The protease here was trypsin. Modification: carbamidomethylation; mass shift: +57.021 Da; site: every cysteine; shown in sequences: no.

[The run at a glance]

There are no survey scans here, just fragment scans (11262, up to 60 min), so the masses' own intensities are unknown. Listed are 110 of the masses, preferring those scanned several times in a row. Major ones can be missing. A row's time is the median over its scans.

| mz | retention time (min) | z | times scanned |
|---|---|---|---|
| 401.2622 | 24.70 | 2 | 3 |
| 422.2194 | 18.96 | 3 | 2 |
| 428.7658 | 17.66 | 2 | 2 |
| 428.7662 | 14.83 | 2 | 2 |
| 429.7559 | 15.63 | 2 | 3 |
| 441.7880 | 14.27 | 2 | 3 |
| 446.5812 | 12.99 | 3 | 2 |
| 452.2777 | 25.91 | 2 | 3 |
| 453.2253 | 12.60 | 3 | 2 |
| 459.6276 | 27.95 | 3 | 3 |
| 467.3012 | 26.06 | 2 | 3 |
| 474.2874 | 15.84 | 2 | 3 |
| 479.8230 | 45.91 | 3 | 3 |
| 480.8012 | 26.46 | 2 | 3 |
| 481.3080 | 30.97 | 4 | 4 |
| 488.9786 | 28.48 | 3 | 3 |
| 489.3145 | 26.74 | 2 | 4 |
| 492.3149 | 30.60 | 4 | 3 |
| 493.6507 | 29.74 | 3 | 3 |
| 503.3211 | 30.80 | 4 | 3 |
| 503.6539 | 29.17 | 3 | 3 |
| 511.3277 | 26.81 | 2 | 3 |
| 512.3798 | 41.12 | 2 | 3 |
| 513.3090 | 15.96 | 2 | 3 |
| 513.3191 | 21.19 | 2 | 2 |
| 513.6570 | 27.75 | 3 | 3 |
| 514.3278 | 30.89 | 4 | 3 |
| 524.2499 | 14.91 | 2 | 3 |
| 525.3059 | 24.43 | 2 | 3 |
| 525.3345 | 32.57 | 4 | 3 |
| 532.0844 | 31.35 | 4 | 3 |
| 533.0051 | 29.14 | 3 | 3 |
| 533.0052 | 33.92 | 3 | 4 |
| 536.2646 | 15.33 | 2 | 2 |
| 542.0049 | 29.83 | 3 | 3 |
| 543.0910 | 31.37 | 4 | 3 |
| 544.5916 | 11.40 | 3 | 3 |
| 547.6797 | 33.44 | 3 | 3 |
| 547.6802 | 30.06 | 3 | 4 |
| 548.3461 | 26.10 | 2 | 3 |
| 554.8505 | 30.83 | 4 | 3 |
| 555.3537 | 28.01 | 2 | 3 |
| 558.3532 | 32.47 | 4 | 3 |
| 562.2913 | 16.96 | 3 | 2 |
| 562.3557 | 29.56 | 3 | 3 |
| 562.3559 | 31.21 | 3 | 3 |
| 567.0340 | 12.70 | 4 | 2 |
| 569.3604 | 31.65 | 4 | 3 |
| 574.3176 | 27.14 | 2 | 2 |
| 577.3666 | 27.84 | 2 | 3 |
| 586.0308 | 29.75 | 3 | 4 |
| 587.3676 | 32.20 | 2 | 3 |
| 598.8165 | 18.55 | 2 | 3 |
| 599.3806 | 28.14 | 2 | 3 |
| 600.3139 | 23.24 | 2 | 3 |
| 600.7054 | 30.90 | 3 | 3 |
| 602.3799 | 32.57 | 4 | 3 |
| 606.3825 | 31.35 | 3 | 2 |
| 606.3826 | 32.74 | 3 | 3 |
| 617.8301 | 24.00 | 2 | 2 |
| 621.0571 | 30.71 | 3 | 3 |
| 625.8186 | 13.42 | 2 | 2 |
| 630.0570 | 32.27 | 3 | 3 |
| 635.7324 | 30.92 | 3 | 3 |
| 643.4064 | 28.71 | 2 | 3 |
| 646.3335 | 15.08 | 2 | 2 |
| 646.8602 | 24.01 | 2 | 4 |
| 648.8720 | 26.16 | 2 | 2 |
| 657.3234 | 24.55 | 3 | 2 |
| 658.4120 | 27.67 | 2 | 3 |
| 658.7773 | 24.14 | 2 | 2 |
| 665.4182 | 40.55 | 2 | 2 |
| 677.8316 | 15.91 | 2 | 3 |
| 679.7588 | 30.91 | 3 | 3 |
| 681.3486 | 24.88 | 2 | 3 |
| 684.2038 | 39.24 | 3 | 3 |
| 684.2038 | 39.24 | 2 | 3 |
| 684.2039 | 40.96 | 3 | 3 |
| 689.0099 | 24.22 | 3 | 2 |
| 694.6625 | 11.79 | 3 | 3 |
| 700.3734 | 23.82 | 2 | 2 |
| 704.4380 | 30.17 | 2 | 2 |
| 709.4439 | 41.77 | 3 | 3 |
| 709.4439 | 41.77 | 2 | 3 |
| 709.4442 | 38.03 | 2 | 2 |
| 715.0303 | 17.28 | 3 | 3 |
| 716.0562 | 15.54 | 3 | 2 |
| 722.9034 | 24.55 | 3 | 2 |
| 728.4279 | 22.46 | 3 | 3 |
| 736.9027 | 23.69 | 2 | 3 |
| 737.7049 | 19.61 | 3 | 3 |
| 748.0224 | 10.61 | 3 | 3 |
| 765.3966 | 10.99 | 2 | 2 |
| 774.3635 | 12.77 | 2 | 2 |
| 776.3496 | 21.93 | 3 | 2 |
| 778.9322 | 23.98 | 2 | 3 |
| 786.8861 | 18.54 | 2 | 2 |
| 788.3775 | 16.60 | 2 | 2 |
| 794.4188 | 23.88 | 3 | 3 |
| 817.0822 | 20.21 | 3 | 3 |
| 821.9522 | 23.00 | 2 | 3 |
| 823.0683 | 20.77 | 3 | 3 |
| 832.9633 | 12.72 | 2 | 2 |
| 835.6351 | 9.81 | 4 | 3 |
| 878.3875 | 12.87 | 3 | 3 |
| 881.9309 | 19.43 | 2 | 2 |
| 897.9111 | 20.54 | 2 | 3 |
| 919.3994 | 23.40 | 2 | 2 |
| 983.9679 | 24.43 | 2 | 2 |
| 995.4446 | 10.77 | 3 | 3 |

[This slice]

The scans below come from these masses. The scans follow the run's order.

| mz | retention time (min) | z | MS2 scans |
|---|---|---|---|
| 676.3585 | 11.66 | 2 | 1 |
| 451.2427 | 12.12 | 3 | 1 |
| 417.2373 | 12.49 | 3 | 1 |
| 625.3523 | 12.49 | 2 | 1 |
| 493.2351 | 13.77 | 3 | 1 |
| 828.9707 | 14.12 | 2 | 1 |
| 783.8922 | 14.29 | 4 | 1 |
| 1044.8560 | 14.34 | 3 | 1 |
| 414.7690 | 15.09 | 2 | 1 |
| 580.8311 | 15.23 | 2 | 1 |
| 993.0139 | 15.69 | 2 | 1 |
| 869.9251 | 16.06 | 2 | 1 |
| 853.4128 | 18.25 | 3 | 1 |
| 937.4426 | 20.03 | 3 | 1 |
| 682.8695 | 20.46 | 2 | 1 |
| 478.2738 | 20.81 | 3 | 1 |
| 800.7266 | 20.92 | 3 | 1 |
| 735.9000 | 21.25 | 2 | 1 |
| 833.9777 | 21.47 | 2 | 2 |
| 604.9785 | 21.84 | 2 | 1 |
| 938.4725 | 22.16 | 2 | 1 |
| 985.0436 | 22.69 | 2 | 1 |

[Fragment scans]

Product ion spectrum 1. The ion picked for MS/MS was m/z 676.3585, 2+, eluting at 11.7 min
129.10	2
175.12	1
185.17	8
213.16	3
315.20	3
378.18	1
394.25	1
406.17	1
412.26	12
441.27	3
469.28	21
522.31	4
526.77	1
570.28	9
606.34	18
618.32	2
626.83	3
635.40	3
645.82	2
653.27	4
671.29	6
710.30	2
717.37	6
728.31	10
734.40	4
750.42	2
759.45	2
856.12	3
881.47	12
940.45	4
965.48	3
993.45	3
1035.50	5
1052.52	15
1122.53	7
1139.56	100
What it could be: {"VLSGNFQHGPPAK": "99%"}
Assigned peaks: y(1)-H2O+ (129.10), a(2)+ (185.17), b(2)+ (213.16), y(3)+ (315.20), y(4)-H2O+ (394.25), SGNF internal (406.17), y(4)+ (412.26), y(5)+ (469.28), y(10)++ (526.77), y(11)++ (570.28), y(6)+ (606.34), b(6)+ (618.32), y(12)++ (626.83), y(7)-NH3+ (717.37), y(7)+ (734.40), y(8)+ (881.47), b(9)+ (940.45), y(10)-NH3+ (1035.50), y(10)+ (1052.52), y(11)-NH3+ (1122.53), y(11)+ (1139.56)

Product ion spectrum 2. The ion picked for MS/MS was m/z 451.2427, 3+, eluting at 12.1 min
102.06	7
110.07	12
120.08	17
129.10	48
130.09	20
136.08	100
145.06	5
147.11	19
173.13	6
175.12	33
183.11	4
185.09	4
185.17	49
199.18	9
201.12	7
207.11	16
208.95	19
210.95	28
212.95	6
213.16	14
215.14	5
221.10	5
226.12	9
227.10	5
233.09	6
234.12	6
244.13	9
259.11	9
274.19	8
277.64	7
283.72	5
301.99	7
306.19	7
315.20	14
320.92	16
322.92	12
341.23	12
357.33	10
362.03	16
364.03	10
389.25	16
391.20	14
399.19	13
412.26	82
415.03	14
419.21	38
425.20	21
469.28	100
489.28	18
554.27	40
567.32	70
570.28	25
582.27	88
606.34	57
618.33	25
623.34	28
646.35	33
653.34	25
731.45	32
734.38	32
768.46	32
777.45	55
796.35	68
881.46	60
Same neutral mass as scan 1, at another charge and at about the same time. Shared peaks include that scan's b(2)+, b(6)+, y(3)+, y(4)+, y(5)+, y(6)+, y(8)+ and y(11)++.
What it could be: {"VLSGNFQHGPPAK": "99%"}
Assigned peaks: imm(H) (110.07), imm(F) (120.08), y(1)-H2O+ (129.10), y(1)-NH3+ (130.09), y(1)+ (147.11), a(2)+ (185.17), y(2)-NH3+ (201.12), b(2)+ (213.16), SGN internal (259.11), y(3)+ (315.20), y(4)+ (412.26), y(5)+ (469.28), y(11)++ (570.28), y(6)+ (606.34), b(6)+ (618.33), y(8)+ (881.46)

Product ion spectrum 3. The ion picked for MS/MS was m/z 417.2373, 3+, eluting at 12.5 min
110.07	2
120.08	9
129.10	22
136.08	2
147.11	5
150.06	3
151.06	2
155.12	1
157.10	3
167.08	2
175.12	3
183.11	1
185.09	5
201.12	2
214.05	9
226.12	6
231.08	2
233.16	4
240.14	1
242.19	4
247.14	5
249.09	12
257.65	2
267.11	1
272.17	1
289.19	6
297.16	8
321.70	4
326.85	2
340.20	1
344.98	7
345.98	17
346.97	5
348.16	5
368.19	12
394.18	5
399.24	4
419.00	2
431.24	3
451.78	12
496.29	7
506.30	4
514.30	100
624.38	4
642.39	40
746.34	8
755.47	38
What it could be: {"TM(ox)VFLKPQAAK": "99%"}
Assigned peaks: imm(F) (120.08), y(1)-H2O+ (129.10), y(1)+ (147.11), b(2)-CH4SO+ (185.09), y(2)-NH3+ (201.12), PQ internal (226.12), b(2)-H2O+ (231.08), LK internal (242.19), VF internal (247.14), b(2)+ (249.09), y(5)++ (257.65), y(3)+ (289.19), PQA internal (297.16), y(6)++ (321.70), b(3)+ (348.16), PQAA internal (368.19), M(ox)VF internal (394.18), y(4)-H2O+ (399.24), y(8)++ (451.78), y(5)+ (514.30), y(6)+ (642.39), y(7)+ (755.47)

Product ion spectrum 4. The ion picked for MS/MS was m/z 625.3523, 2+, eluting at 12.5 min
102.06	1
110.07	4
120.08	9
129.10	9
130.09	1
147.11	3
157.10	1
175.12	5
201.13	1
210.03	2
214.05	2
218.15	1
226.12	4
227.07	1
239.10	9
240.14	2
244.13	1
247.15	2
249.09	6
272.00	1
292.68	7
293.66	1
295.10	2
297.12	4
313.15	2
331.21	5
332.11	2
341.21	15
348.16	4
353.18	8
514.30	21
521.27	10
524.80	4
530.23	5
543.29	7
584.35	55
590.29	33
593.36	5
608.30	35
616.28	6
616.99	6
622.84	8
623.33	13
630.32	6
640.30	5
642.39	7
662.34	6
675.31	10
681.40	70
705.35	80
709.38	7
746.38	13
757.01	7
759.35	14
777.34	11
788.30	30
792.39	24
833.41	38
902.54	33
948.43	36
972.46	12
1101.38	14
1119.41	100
The same neutral mass as scan 3, in a different charge state and at about the same time. Shared peaks include scan 3's b(2)+, b(3)+, y(1)+, y(5)+ and y(6)+.
What it could be: {"TM(ox)VFLKPQAAK": "99%"}
Assigned peaks: imm(F) (120.08), y(1)-H2O+ (129.10), y(1)-NH3+ (130.09), y(1)+ (147.11), y(2)-NH3+ (201.13), y(2)+ (218.15), b(2)+ (249.09), b(3)+ (348.16), y(5)+ (514.30), b(10)-H2O++ (543.29), b(5)-H2O+ (590.29), b(5)+ (608.30), y(6)+ (642.39), y(8)+ (902.54)

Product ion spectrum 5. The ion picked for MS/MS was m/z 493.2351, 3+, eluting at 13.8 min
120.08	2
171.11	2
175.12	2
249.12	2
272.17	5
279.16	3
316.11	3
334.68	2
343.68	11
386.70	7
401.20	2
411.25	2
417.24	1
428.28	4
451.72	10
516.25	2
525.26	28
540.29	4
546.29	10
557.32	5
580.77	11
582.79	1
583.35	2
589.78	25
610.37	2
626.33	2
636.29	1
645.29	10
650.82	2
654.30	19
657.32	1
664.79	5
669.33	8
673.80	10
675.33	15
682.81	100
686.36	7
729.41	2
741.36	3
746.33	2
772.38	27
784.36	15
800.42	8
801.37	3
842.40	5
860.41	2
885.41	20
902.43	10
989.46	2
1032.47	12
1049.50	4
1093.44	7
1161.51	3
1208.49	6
What it could be: {"LGEEFTDEERPR": "99%"}
Assigned peaks: imm(F) (120.08), b(2)+ (171.11), y(1)+ (175.12), FT internal (249.12), y(2)+ (272.17), y(4)++ (279.16), GEE internal (316.11), y(5)-H2O++ (334.68), y(5)++ (343.68), y(6)++ (401.20), y(3)-NH3+ (411.25), y(3)+ (428.28), y(7)++ (451.72), y(8)-H2O++ (516.25), y(8)++ (525.26), y(4)-NH3+ (540.29), y(4)+ (557.32), y(9)-H2O++ (580.77), y(9)++ (589.78), y(10)-H2O++ (645.29), y(10)++ (654.30), y(5)-NH3+ (669.33), y(11)-H2O++ (673.80), y(11)++ (682.81), y(5)+ (686.36), y(6)-NH3+ (784.36), y(7)-NH3+ (885.41), y(7)+ (902.43), y(8)-NH3+ (1032.47), y(8)+ (1049.50), y(9)-NH3+ (1161.51)

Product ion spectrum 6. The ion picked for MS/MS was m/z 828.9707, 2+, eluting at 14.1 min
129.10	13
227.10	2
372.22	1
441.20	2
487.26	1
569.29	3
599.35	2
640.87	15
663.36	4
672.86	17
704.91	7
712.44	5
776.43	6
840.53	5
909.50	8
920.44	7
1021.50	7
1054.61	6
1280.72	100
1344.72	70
What it could be: {"ALKPEVDKLNIM(ox)AAK": "60%", "anything else": "40%"}
Assigned peaks: y(1)-H2O+ (129.10), y(4)-CH4SO+ (372.22), PEVD internal (441.20), PEVDK internal (569.29), y(12)-CH4SO++ (640.87), y(6)+ (663.36), y(12)++ (672.86), y(7)-CH4SO+ (712.44), y(7)+ (776.43), y(8)-CH4SO+ (840.53), y(12)-CH4SO+ (1280.72), y(12)+ (1344.72)

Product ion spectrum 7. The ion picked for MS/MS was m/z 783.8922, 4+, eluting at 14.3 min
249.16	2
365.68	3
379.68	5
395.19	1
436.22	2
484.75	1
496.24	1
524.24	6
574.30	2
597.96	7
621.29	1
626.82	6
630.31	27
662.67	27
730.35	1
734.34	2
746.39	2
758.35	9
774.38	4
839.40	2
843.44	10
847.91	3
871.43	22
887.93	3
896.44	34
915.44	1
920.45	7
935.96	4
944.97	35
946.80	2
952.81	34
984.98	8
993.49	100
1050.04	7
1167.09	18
What it could be: {"YIPPAEEPHLPPPQGQEPQRPAESPAGSR": "90%"}
Assigned peaks: a(2)+ (249.16), PPAE internal (395.19), y(9)++ (436.22), PPAEE internal (524.24), y(6)+ (574.30), y(17)+++ (597.96), PPAEEP internal (621.29), y(12)++ (626.82), y(18)+++ (630.31), y(19)+++ (662.67), y(8)+ (774.38), y(16)-NH3++ (839.40), y(16)++ (847.91), y(9)+ (871.43), y(17)-NH3++ (887.93), y(17)++ (896.44), y(26)+++ (920.45), y(18)-H2O++ (935.96), y(18)++ (944.97), y(27)+++ (952.81), y(19)-NH3++ (984.98), y(19)++ (993.49), y(20)++ (1050.04), y(22)++ (1167.09)

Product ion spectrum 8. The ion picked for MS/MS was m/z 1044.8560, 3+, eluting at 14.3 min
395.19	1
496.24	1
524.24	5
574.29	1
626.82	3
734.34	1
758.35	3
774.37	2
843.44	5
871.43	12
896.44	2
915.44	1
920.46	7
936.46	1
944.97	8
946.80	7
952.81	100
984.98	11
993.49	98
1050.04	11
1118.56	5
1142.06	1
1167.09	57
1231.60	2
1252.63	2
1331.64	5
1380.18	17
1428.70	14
Same neutral mass as scan 7, at another charge and at about the same time. The peaks in common include scan 7's y(12)++, y(17)++, y(18)++, y(19)++, y(20)++, y(22)++, y(26)+++ and y(27)+++.
What it could be: {"YIPPAEEPHLPPPQGQEPQRPAESPAGSR": "99%"}
Assigned peaks: PPAE internal (395.19), PPAEE internal (524.24), y(6)+ (574.29), y(12)++ (626.82), y(8)+ (774.37), y(9)+ (871.43), y(17)++ (896.44), y(26)+++ (920.46), y(18)-NH3++ (936.46), y(18)++ (944.97), y(27)+++ (952.81), y(19)-NH3++ (984.98), y(19)++ (993.49), y(20)++ (1050.04), y(21)++ (1118.56), y(22)++ (1167.09), y(26)++ (1380.18), y(27)++ (1428.70)

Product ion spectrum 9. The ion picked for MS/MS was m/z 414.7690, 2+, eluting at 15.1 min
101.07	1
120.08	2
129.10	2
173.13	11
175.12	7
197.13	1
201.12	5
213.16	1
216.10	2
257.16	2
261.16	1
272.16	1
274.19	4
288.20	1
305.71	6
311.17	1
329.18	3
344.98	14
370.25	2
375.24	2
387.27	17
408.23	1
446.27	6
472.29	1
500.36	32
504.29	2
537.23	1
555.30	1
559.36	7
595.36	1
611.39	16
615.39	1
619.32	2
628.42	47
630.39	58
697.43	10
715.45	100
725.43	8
What it could be: {"LSQILVR": "99%"}
Assigned peaks: imm(Q) (101.07), a(2)+ (173.13), y(1)+ (175.12), b(2)+ (201.12), LV internal (213.16), SQ internal (216.10), y(2)-NH3+ (257.16), y(2)+ (274.19), b(3)-H2O+ (311.17), b(3)+ (329.18), y(3)-NH3+ (370.25), y(3)+ (387.27), y(4)+ (500.36), y(5)-NH3+ (611.39), y(5)+ (628.42), y(6)-H2O+ (697.43), y(6)+ (715.45)
Apparently also in the isolation window: TVALASIR/2 at m/z 415.76, with y(2)+ (288.20), y(3)+ (375.24), y(4)+ (446.27), y(5)+ (559.36), y(6)+ (630.39)

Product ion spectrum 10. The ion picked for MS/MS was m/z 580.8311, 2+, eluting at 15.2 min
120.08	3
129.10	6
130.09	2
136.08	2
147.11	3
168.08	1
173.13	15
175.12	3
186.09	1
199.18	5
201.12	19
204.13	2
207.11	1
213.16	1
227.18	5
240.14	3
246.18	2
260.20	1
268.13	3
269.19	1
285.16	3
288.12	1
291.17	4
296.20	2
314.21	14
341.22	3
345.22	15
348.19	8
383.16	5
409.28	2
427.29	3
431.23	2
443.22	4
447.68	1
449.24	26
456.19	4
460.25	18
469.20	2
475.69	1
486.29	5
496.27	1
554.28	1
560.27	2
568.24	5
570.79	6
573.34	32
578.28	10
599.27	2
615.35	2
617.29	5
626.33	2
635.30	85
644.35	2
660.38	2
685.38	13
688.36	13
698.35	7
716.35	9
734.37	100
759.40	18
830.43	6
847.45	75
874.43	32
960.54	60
What it could be: {"TVILVGETGSGK": "99%"}
Assigned peaks: y(1)-H2O+ (129.10), y(1)-NH3+ (130.09), y(1)+ (147.11), a(2)+ (173.13), IL-CO internal (199.18), b(2)+ (201.12), y(2)+ (204.13), VI internal (213.16), IL internal (227.18), GET internal (288.12), y(3)+ (291.17), b(3)-H2O+ (296.20), b(3)+ (314.21), y(4)+ (348.19), b(4)-H2O+ (409.28), b(4)+ (427.29), y(5)-H2O+ (431.23), y(5)+ (449.24), y(6)-H2O+ (560.27), y(6)+ (578.28), y(7)-H2O+ (617.29), y(7)+ (635.30), y(8)-H2O+ (716.35), y(8)+ (734.37), y(9)-NH3+ (830.43), y(9)+ (847.45), y(10)+ (960.54)

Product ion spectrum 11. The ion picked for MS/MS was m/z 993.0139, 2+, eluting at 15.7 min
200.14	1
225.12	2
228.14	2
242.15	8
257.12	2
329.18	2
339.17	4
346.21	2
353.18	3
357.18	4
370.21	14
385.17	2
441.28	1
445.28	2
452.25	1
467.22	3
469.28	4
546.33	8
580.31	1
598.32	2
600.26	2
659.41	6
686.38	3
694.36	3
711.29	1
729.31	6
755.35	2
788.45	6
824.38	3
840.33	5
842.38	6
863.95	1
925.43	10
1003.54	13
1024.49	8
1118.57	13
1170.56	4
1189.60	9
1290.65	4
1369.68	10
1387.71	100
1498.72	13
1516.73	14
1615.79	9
What it could be: {"LQQVEPTADSQELTVQAK": "99%"}
Assigned peaks: y(2)-H2O+ (200.14), b(2)-NH3+ (225.12), QV internal (228.14), b(2)+ (242.15), QQ internal (257.12), y(3)-NH3+ (329.18), QVE-H2O internal (339.17), y(3)+ (346.21), b(3)-NH3+ (353.18), QVE internal (357.18), b(3)+ (370.21), PTAD internal (385.17), a(4)+ (441.28), y(4)+ (445.28), b(4)-NH3+ (452.25), b(4)+ (469.28), y(5)+ (546.33), b(5)-H2O+ (580.31), b(5)+ (598.32), PTADSQ internal (600.26), y(6)+ (659.41), y(13)++ (694.36), y(7)+ (788.45), y(9)+ (1003.54), y(10)+ (1118.57), y(11)+ (1189.60), y(12)+ (1290.65), y(13)+ (1387.71)

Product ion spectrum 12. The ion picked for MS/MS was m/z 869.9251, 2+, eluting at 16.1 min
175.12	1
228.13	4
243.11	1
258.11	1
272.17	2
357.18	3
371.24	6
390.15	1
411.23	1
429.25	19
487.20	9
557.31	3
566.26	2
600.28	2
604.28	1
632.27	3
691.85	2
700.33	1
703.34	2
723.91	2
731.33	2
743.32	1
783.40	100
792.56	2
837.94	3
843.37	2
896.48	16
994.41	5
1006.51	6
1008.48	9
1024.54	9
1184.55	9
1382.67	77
What it could be: {"VQEPTCQIPEADVPR": "99%"}
Assigned peaks: y(1)+ (175.12), b(2)+ (228.13), QE internal (258.11), y(2)+ (272.17), b(3)+ (357.18), y(3)+ (371.24), TCQ internal (390.15), PTCQ internal (487.20), y(5)+ (557.31), PTCQI internal (600.28), y(12)++ (691.85), y(7)+ (783.40), b(7)+ (843.37), y(8)+ (896.48), y(9)+ (1024.54), y(12)+ (1382.67)

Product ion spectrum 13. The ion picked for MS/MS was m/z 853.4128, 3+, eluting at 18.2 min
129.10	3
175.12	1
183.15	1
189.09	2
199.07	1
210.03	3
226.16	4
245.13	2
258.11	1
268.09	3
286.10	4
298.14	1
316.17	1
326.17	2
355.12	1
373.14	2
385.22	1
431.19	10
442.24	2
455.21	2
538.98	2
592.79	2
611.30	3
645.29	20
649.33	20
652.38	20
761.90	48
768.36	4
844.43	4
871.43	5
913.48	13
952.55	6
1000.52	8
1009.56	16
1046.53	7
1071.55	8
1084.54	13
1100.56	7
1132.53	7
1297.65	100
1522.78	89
What it could be: {"DTSSPFADVDPKPEASGGFPLGHTK picked at isotope +1": "90%"}
Assigned peaks: y(1)-H2O+ (129.10), a(2)+ (189.09), b(2)-H2O+ (199.07), PK internal (226.16), PF internal (245.13), b(3)-H2O+ (286.10), PEA internal (298.14), b(4)-H2O+ (373.14), y(3)+ (385.22), PFAD internal (431.19), y(4)+ (442.24), y(13)++ (649.33), y(6)+ (652.38), y(15)++ (761.90), y(9)+ (913.48), y(10)+ (1000.52), y(11)+ (1071.55), y(13)+ (1297.65), y(15)+ (1522.78)

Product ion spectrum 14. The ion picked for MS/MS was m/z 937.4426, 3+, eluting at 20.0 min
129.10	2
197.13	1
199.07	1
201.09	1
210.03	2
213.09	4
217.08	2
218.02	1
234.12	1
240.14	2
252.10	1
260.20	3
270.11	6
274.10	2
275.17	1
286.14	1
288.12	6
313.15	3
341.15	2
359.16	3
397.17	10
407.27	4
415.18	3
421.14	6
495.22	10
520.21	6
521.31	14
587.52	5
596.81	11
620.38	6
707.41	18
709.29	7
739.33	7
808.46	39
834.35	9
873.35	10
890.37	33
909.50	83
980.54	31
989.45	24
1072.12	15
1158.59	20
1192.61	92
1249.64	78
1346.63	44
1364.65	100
What it could be: {"SGEM(ox)VGQGAGVASEAVDGPDATTSVNFLK": "99%"}
Assigned peaks: y(1)-H2O+ (129.10), SE-H2O internal (199.07), EA internal (201.09), PD internal (213.09), SE internal (217.08), y(2)+ (260.20), DGP internal (270.11), b(3)+ (274.10), ASE internal (288.12), GPDA internal (341.15), ASEA internal (359.16), y(3)+ (407.27), EAVD internal (415.18), b(4)+ (421.14), b(5)+ (520.21), y(4)+ (521.31), y(11)++ (596.81), y(5)+ (620.38), y(6)+ (707.41), y(7)+ (808.46), b(10)-NH3+ (873.35), b(10)+ (890.37), y(8)+ (909.50), y(9)+ (980.54), b(11)+ (989.45), y(11)+ (1192.61), y(12)+ (1249.64), y(13)+ (1364.65)

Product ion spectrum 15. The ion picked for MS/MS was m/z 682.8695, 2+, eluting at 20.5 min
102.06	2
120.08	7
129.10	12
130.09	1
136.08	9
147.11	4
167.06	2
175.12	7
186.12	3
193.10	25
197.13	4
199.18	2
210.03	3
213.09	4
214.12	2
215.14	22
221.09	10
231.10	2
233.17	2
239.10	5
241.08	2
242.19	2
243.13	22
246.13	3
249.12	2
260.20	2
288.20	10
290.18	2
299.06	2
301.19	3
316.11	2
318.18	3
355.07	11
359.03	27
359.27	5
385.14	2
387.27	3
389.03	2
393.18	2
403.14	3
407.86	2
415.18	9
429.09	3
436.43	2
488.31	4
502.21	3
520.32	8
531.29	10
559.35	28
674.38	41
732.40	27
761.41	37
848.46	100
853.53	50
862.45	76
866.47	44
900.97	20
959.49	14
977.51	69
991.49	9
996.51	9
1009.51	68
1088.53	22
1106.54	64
What it could be: {"ELIFTSN(deam)AEVIK": "99%"}
Assigned peaks: a(1)+ (102.06), imm(F) (120.08), y(1)-H2O+ (129.10), y(1)-NH3+ (130.09), y(1)+ (147.11), a(2)+ (215.14), y(2)-H2O+ (242.19), b(2)+ (243.13), y(2)+ (260.20), y(3)+ (359.27), SN(deam)AE internal (403.14), N(deam)AEV internal (415.18), y(4)+ (488.31), y(5)+ (559.35), y(6)+ (674.38), y(7)+ (761.41), y(8)+ (862.45), y(9)-H2O+ (991.49), y(9)+ (1009.51), b(10)-NH3+ (1088.53)

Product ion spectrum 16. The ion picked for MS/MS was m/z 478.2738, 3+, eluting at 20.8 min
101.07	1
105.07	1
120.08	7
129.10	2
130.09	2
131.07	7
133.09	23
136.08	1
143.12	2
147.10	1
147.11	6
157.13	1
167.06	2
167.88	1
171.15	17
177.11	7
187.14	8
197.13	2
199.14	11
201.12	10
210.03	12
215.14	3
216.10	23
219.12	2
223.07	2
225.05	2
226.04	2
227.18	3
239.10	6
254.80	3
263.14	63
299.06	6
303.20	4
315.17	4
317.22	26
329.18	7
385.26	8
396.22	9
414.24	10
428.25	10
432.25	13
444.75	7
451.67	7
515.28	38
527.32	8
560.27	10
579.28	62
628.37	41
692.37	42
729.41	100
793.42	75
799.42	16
What it could be: {"VVSQLLTLM(ox)DGLK": "99%"}
Assigned peaks: imm(Q) (101.07), y(1)-H2O+ (129.10), y(1)-NH3+ (130.09), y(1)+ (147.11), a(2)+ (171.15), b(2)+ (199.14), VSQ internal (315.17), y(3)+ (317.22), SQL internal (329.18), b(4)-H2O+ (396.22), b(4)+ (414.24), VSQL internal (428.25), y(4)+ (432.25), y(8)-H2O++ (444.75), y(5)-CH4SO+ (515.28), b(5)+ (527.32), y(5)+ (579.28), y(6)-CH4SO+ (628.37), y(6)+ (692.37), y(7)-CH4SO+ (729.41), y(7)+ (793.42)

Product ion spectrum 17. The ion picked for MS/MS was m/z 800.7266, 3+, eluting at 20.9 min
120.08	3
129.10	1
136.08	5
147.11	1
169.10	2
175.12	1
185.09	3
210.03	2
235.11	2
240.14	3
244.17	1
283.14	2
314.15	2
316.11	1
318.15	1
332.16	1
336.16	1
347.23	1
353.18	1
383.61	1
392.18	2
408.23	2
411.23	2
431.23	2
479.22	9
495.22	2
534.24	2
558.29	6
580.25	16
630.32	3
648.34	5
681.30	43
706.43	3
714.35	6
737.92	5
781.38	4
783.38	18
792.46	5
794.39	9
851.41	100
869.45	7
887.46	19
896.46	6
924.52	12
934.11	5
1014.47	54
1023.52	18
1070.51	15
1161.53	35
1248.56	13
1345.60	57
What it could be: {"YATLQAPAAPAPSFYGITTSGCR": "99%"}
Assigned peaks: imm(F) (120.08), imm(Y) (136.08), AP internal (169.10), y(1)+ (175.12), PS internal (185.09), b(2)+ (235.11), APA internal (240.14), PSF-H2O internal (314.15), b(3)-H2O+ (318.15), PSF internal (332.16), b(3)+ (336.16), PAPS internal (353.18), y(3)+ (392.18), PAAPA internal (408.23), b(4)-H2O+ (431.23), PSFY internal (495.22), y(5)+ (580.25), b(6)-H2O+ (630.32), b(6)+ (648.34), y(6)+ (681.30), y(7)+ (794.39), y(8)+ (851.41), b(9)-H2O+ (869.45), b(9)+ (887.46), y(9)+ (1014.47), y(10)+ (1161.53), y(11)+ (1248.56), y(12)+ (1345.60)

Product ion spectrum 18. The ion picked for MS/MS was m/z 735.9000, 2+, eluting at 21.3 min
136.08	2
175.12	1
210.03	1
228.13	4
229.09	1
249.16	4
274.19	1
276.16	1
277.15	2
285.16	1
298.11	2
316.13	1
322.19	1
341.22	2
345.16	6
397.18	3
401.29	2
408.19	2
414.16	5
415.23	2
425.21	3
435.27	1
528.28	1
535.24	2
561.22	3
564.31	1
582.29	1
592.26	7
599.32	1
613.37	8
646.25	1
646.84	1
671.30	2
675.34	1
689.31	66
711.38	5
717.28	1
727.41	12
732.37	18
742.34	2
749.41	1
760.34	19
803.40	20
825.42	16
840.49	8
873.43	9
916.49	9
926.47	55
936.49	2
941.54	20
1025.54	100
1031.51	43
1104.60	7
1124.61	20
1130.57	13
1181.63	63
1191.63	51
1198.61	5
What it could be: {"LNLVDLAGSENIGR": "99%"}
Assigned peaks: y(1)+ (175.12), b(2)+ (228.13), b(3)+ (341.22), y(6)+ (675.34), y(7)+ (732.37), y(8)+ (803.40), y(9)+ (916.49), y(10)+ (1031.51), y(11)+ (1130.57)
Apparently also in the isolation window: GTQGVVTNFEIFR/2 at m/z 734.38, with y(2)+ (322.19), y(3)+ (435.27), y(4)+ (564.31), y(6)+ (825.42), y(7)+ (926.47), y(8)+ (1025.54), y(9)+ (1124.61), y(10)+ (1181.63)

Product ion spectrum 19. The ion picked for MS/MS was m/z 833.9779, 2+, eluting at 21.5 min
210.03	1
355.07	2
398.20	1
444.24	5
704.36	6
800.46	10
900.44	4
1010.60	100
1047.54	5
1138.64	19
What it could be: {"TLGSGLQPLPQSLLSR": "60%", "anything else": "40%"}
Assigned peaks: b(5)-H2O+ (398.20), y(7)+ (800.46), y(9)+ (1010.60), y(10)+ (1138.64)

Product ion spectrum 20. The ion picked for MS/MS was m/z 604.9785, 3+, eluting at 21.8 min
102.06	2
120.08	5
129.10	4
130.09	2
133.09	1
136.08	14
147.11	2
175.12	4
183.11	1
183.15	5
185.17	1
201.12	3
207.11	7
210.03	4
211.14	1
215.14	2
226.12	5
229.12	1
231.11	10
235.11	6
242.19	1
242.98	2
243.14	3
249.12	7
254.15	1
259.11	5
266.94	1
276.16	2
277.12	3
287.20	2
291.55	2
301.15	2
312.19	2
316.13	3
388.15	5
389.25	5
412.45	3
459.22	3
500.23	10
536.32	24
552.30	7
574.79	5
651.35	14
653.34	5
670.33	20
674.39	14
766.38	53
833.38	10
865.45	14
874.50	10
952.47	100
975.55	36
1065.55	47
What it could be: {"EFEVNKLSVDDFLTR picked at isotope +1": "99%"}
Assigned peaks: a(1)+ (102.06), imm(F) (120.08), y(1)+ (175.12), LS-H2O internal (183.11), LS internal (201.12), LT internal (215.14), EV internal (229.12), KL internal (242.19), NK internal (243.14), a(2)+ (249.12), b(2)-H2O+ (259.11), y(2)+ (276.16), b(2)+ (277.12), b(3)-H2O+ (388.15), y(3)+ (389.25), y(4)+ (536.32), y(5)+ (651.35), y(6)+ (766.38), y(7)+ (865.45), y(8)+ (952.47), y(9)+ (1065.55)

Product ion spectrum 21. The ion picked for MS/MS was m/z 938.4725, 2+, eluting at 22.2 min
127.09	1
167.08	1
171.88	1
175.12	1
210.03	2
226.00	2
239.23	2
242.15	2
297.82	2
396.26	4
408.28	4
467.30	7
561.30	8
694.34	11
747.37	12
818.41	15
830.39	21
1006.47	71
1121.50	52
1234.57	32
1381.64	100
What it could be: {"GPLGGLFLDSTAGESEVAR": "90%"}
Assigned peaks: a(2)+ (127.09), y(1)+ (175.12), y(5)+ (561.30), y(7)+ (747.37), y(8)+ (818.41), y(10)+ (1006.47), y(11)+ (1121.50), y(12)+ (1234.57), y(13)+ (1381.64)

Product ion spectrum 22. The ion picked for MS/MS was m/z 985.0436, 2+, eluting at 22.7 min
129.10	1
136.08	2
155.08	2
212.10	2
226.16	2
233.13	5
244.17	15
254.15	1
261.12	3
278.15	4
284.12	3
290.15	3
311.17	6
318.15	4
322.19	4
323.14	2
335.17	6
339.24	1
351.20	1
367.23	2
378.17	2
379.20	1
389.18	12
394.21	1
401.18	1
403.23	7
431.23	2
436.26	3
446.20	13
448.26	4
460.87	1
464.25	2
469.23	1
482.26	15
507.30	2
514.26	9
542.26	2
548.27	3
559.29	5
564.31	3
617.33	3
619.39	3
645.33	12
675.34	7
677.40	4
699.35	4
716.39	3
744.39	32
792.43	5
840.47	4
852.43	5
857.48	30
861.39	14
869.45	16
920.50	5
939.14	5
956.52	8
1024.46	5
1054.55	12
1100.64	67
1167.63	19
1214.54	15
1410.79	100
What it could be: {"IGPYQPNVPVGIDYVIPK": "90%"}
Assigned peaks: y(1)-H2O+ (129.10), imm(Y) (136.08), GP internal (155.08), PN internal (212.10), y(2)-H2O+ (226.16), PY-CO internal (233.13), y(2)+ (244.17), PVG internal (254.15), PY internal (261.12), PNV internal (311.17), GPY internal (318.15), y(3)-H2O+ (339.24), PVGI internal (367.23), DYV internal (378.17), PYQ internal (389.18), a(4)+ (403.23), b(4)+ (431.23), GPYQ internal (446.20), PVGID internal (482.26), PNVPV internal (507.30), b(5)-NH3+ (542.26), b(5)+ (559.29), y(5)+ (619.39), PVGIDY internal (645.33), PYQPNV internal (699.35), y(6)-H2O+ (716.39), b(8)-NH3+ (852.43), b(8)+ (869.45), y(10)+ (1100.64), y(13)+ (1410.79)

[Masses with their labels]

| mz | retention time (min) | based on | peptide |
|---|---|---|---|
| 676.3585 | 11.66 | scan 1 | VLSGNFQHGPPAK |
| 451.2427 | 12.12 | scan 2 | VLSGNFQHGPPAK |
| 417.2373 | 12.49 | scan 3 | TM(ox)VFLKPQAAK |
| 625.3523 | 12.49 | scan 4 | TM(ox)VFLKPQAAK |
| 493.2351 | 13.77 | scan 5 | LGEEFTDEERPR |
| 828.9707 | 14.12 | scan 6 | ALKPEVDKLNIM(ox)AAK (uncertain) |
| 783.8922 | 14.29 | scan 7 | YIPPAEEPHLPPPQGQEPQRPAESPAGSR |
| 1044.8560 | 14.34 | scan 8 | YIPPAEEPHLPPPQGQEPQRPAESPAGSR |
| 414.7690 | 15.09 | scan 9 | LSQILVR |
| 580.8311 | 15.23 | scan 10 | TVILVGETGSGK |
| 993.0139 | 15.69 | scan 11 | LQQVEPTADSQELTVQAK |
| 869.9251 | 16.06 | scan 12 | VQEPTCQIPEADVPR |
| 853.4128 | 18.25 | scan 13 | DTSSPFADVDPKPEASGGFPLGHTK picked at isotope +1 |
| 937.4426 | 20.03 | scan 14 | SGEM(ox)VGQGAGVASEAVDGPDATTSVNFLK |
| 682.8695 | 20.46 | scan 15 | ELIFTSN(deam)AEVIK |
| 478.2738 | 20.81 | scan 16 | VVSQLLTLM(ox)DGLK |
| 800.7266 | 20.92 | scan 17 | YATLQAPAAPAPSFYGITTSGCR |
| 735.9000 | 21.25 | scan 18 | LNLVDLAGSENIGR |
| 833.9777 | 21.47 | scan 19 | TLGSGLQPLPQSLLSR (uncertain) |
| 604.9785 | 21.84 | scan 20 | EFEVNKLSVDDFLTR picked at isotope +1 |
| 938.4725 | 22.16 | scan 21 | GPLGGLFLDSTAGESEVAR |
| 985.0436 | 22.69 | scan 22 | IGPYQPNVPVGIDYVIPK |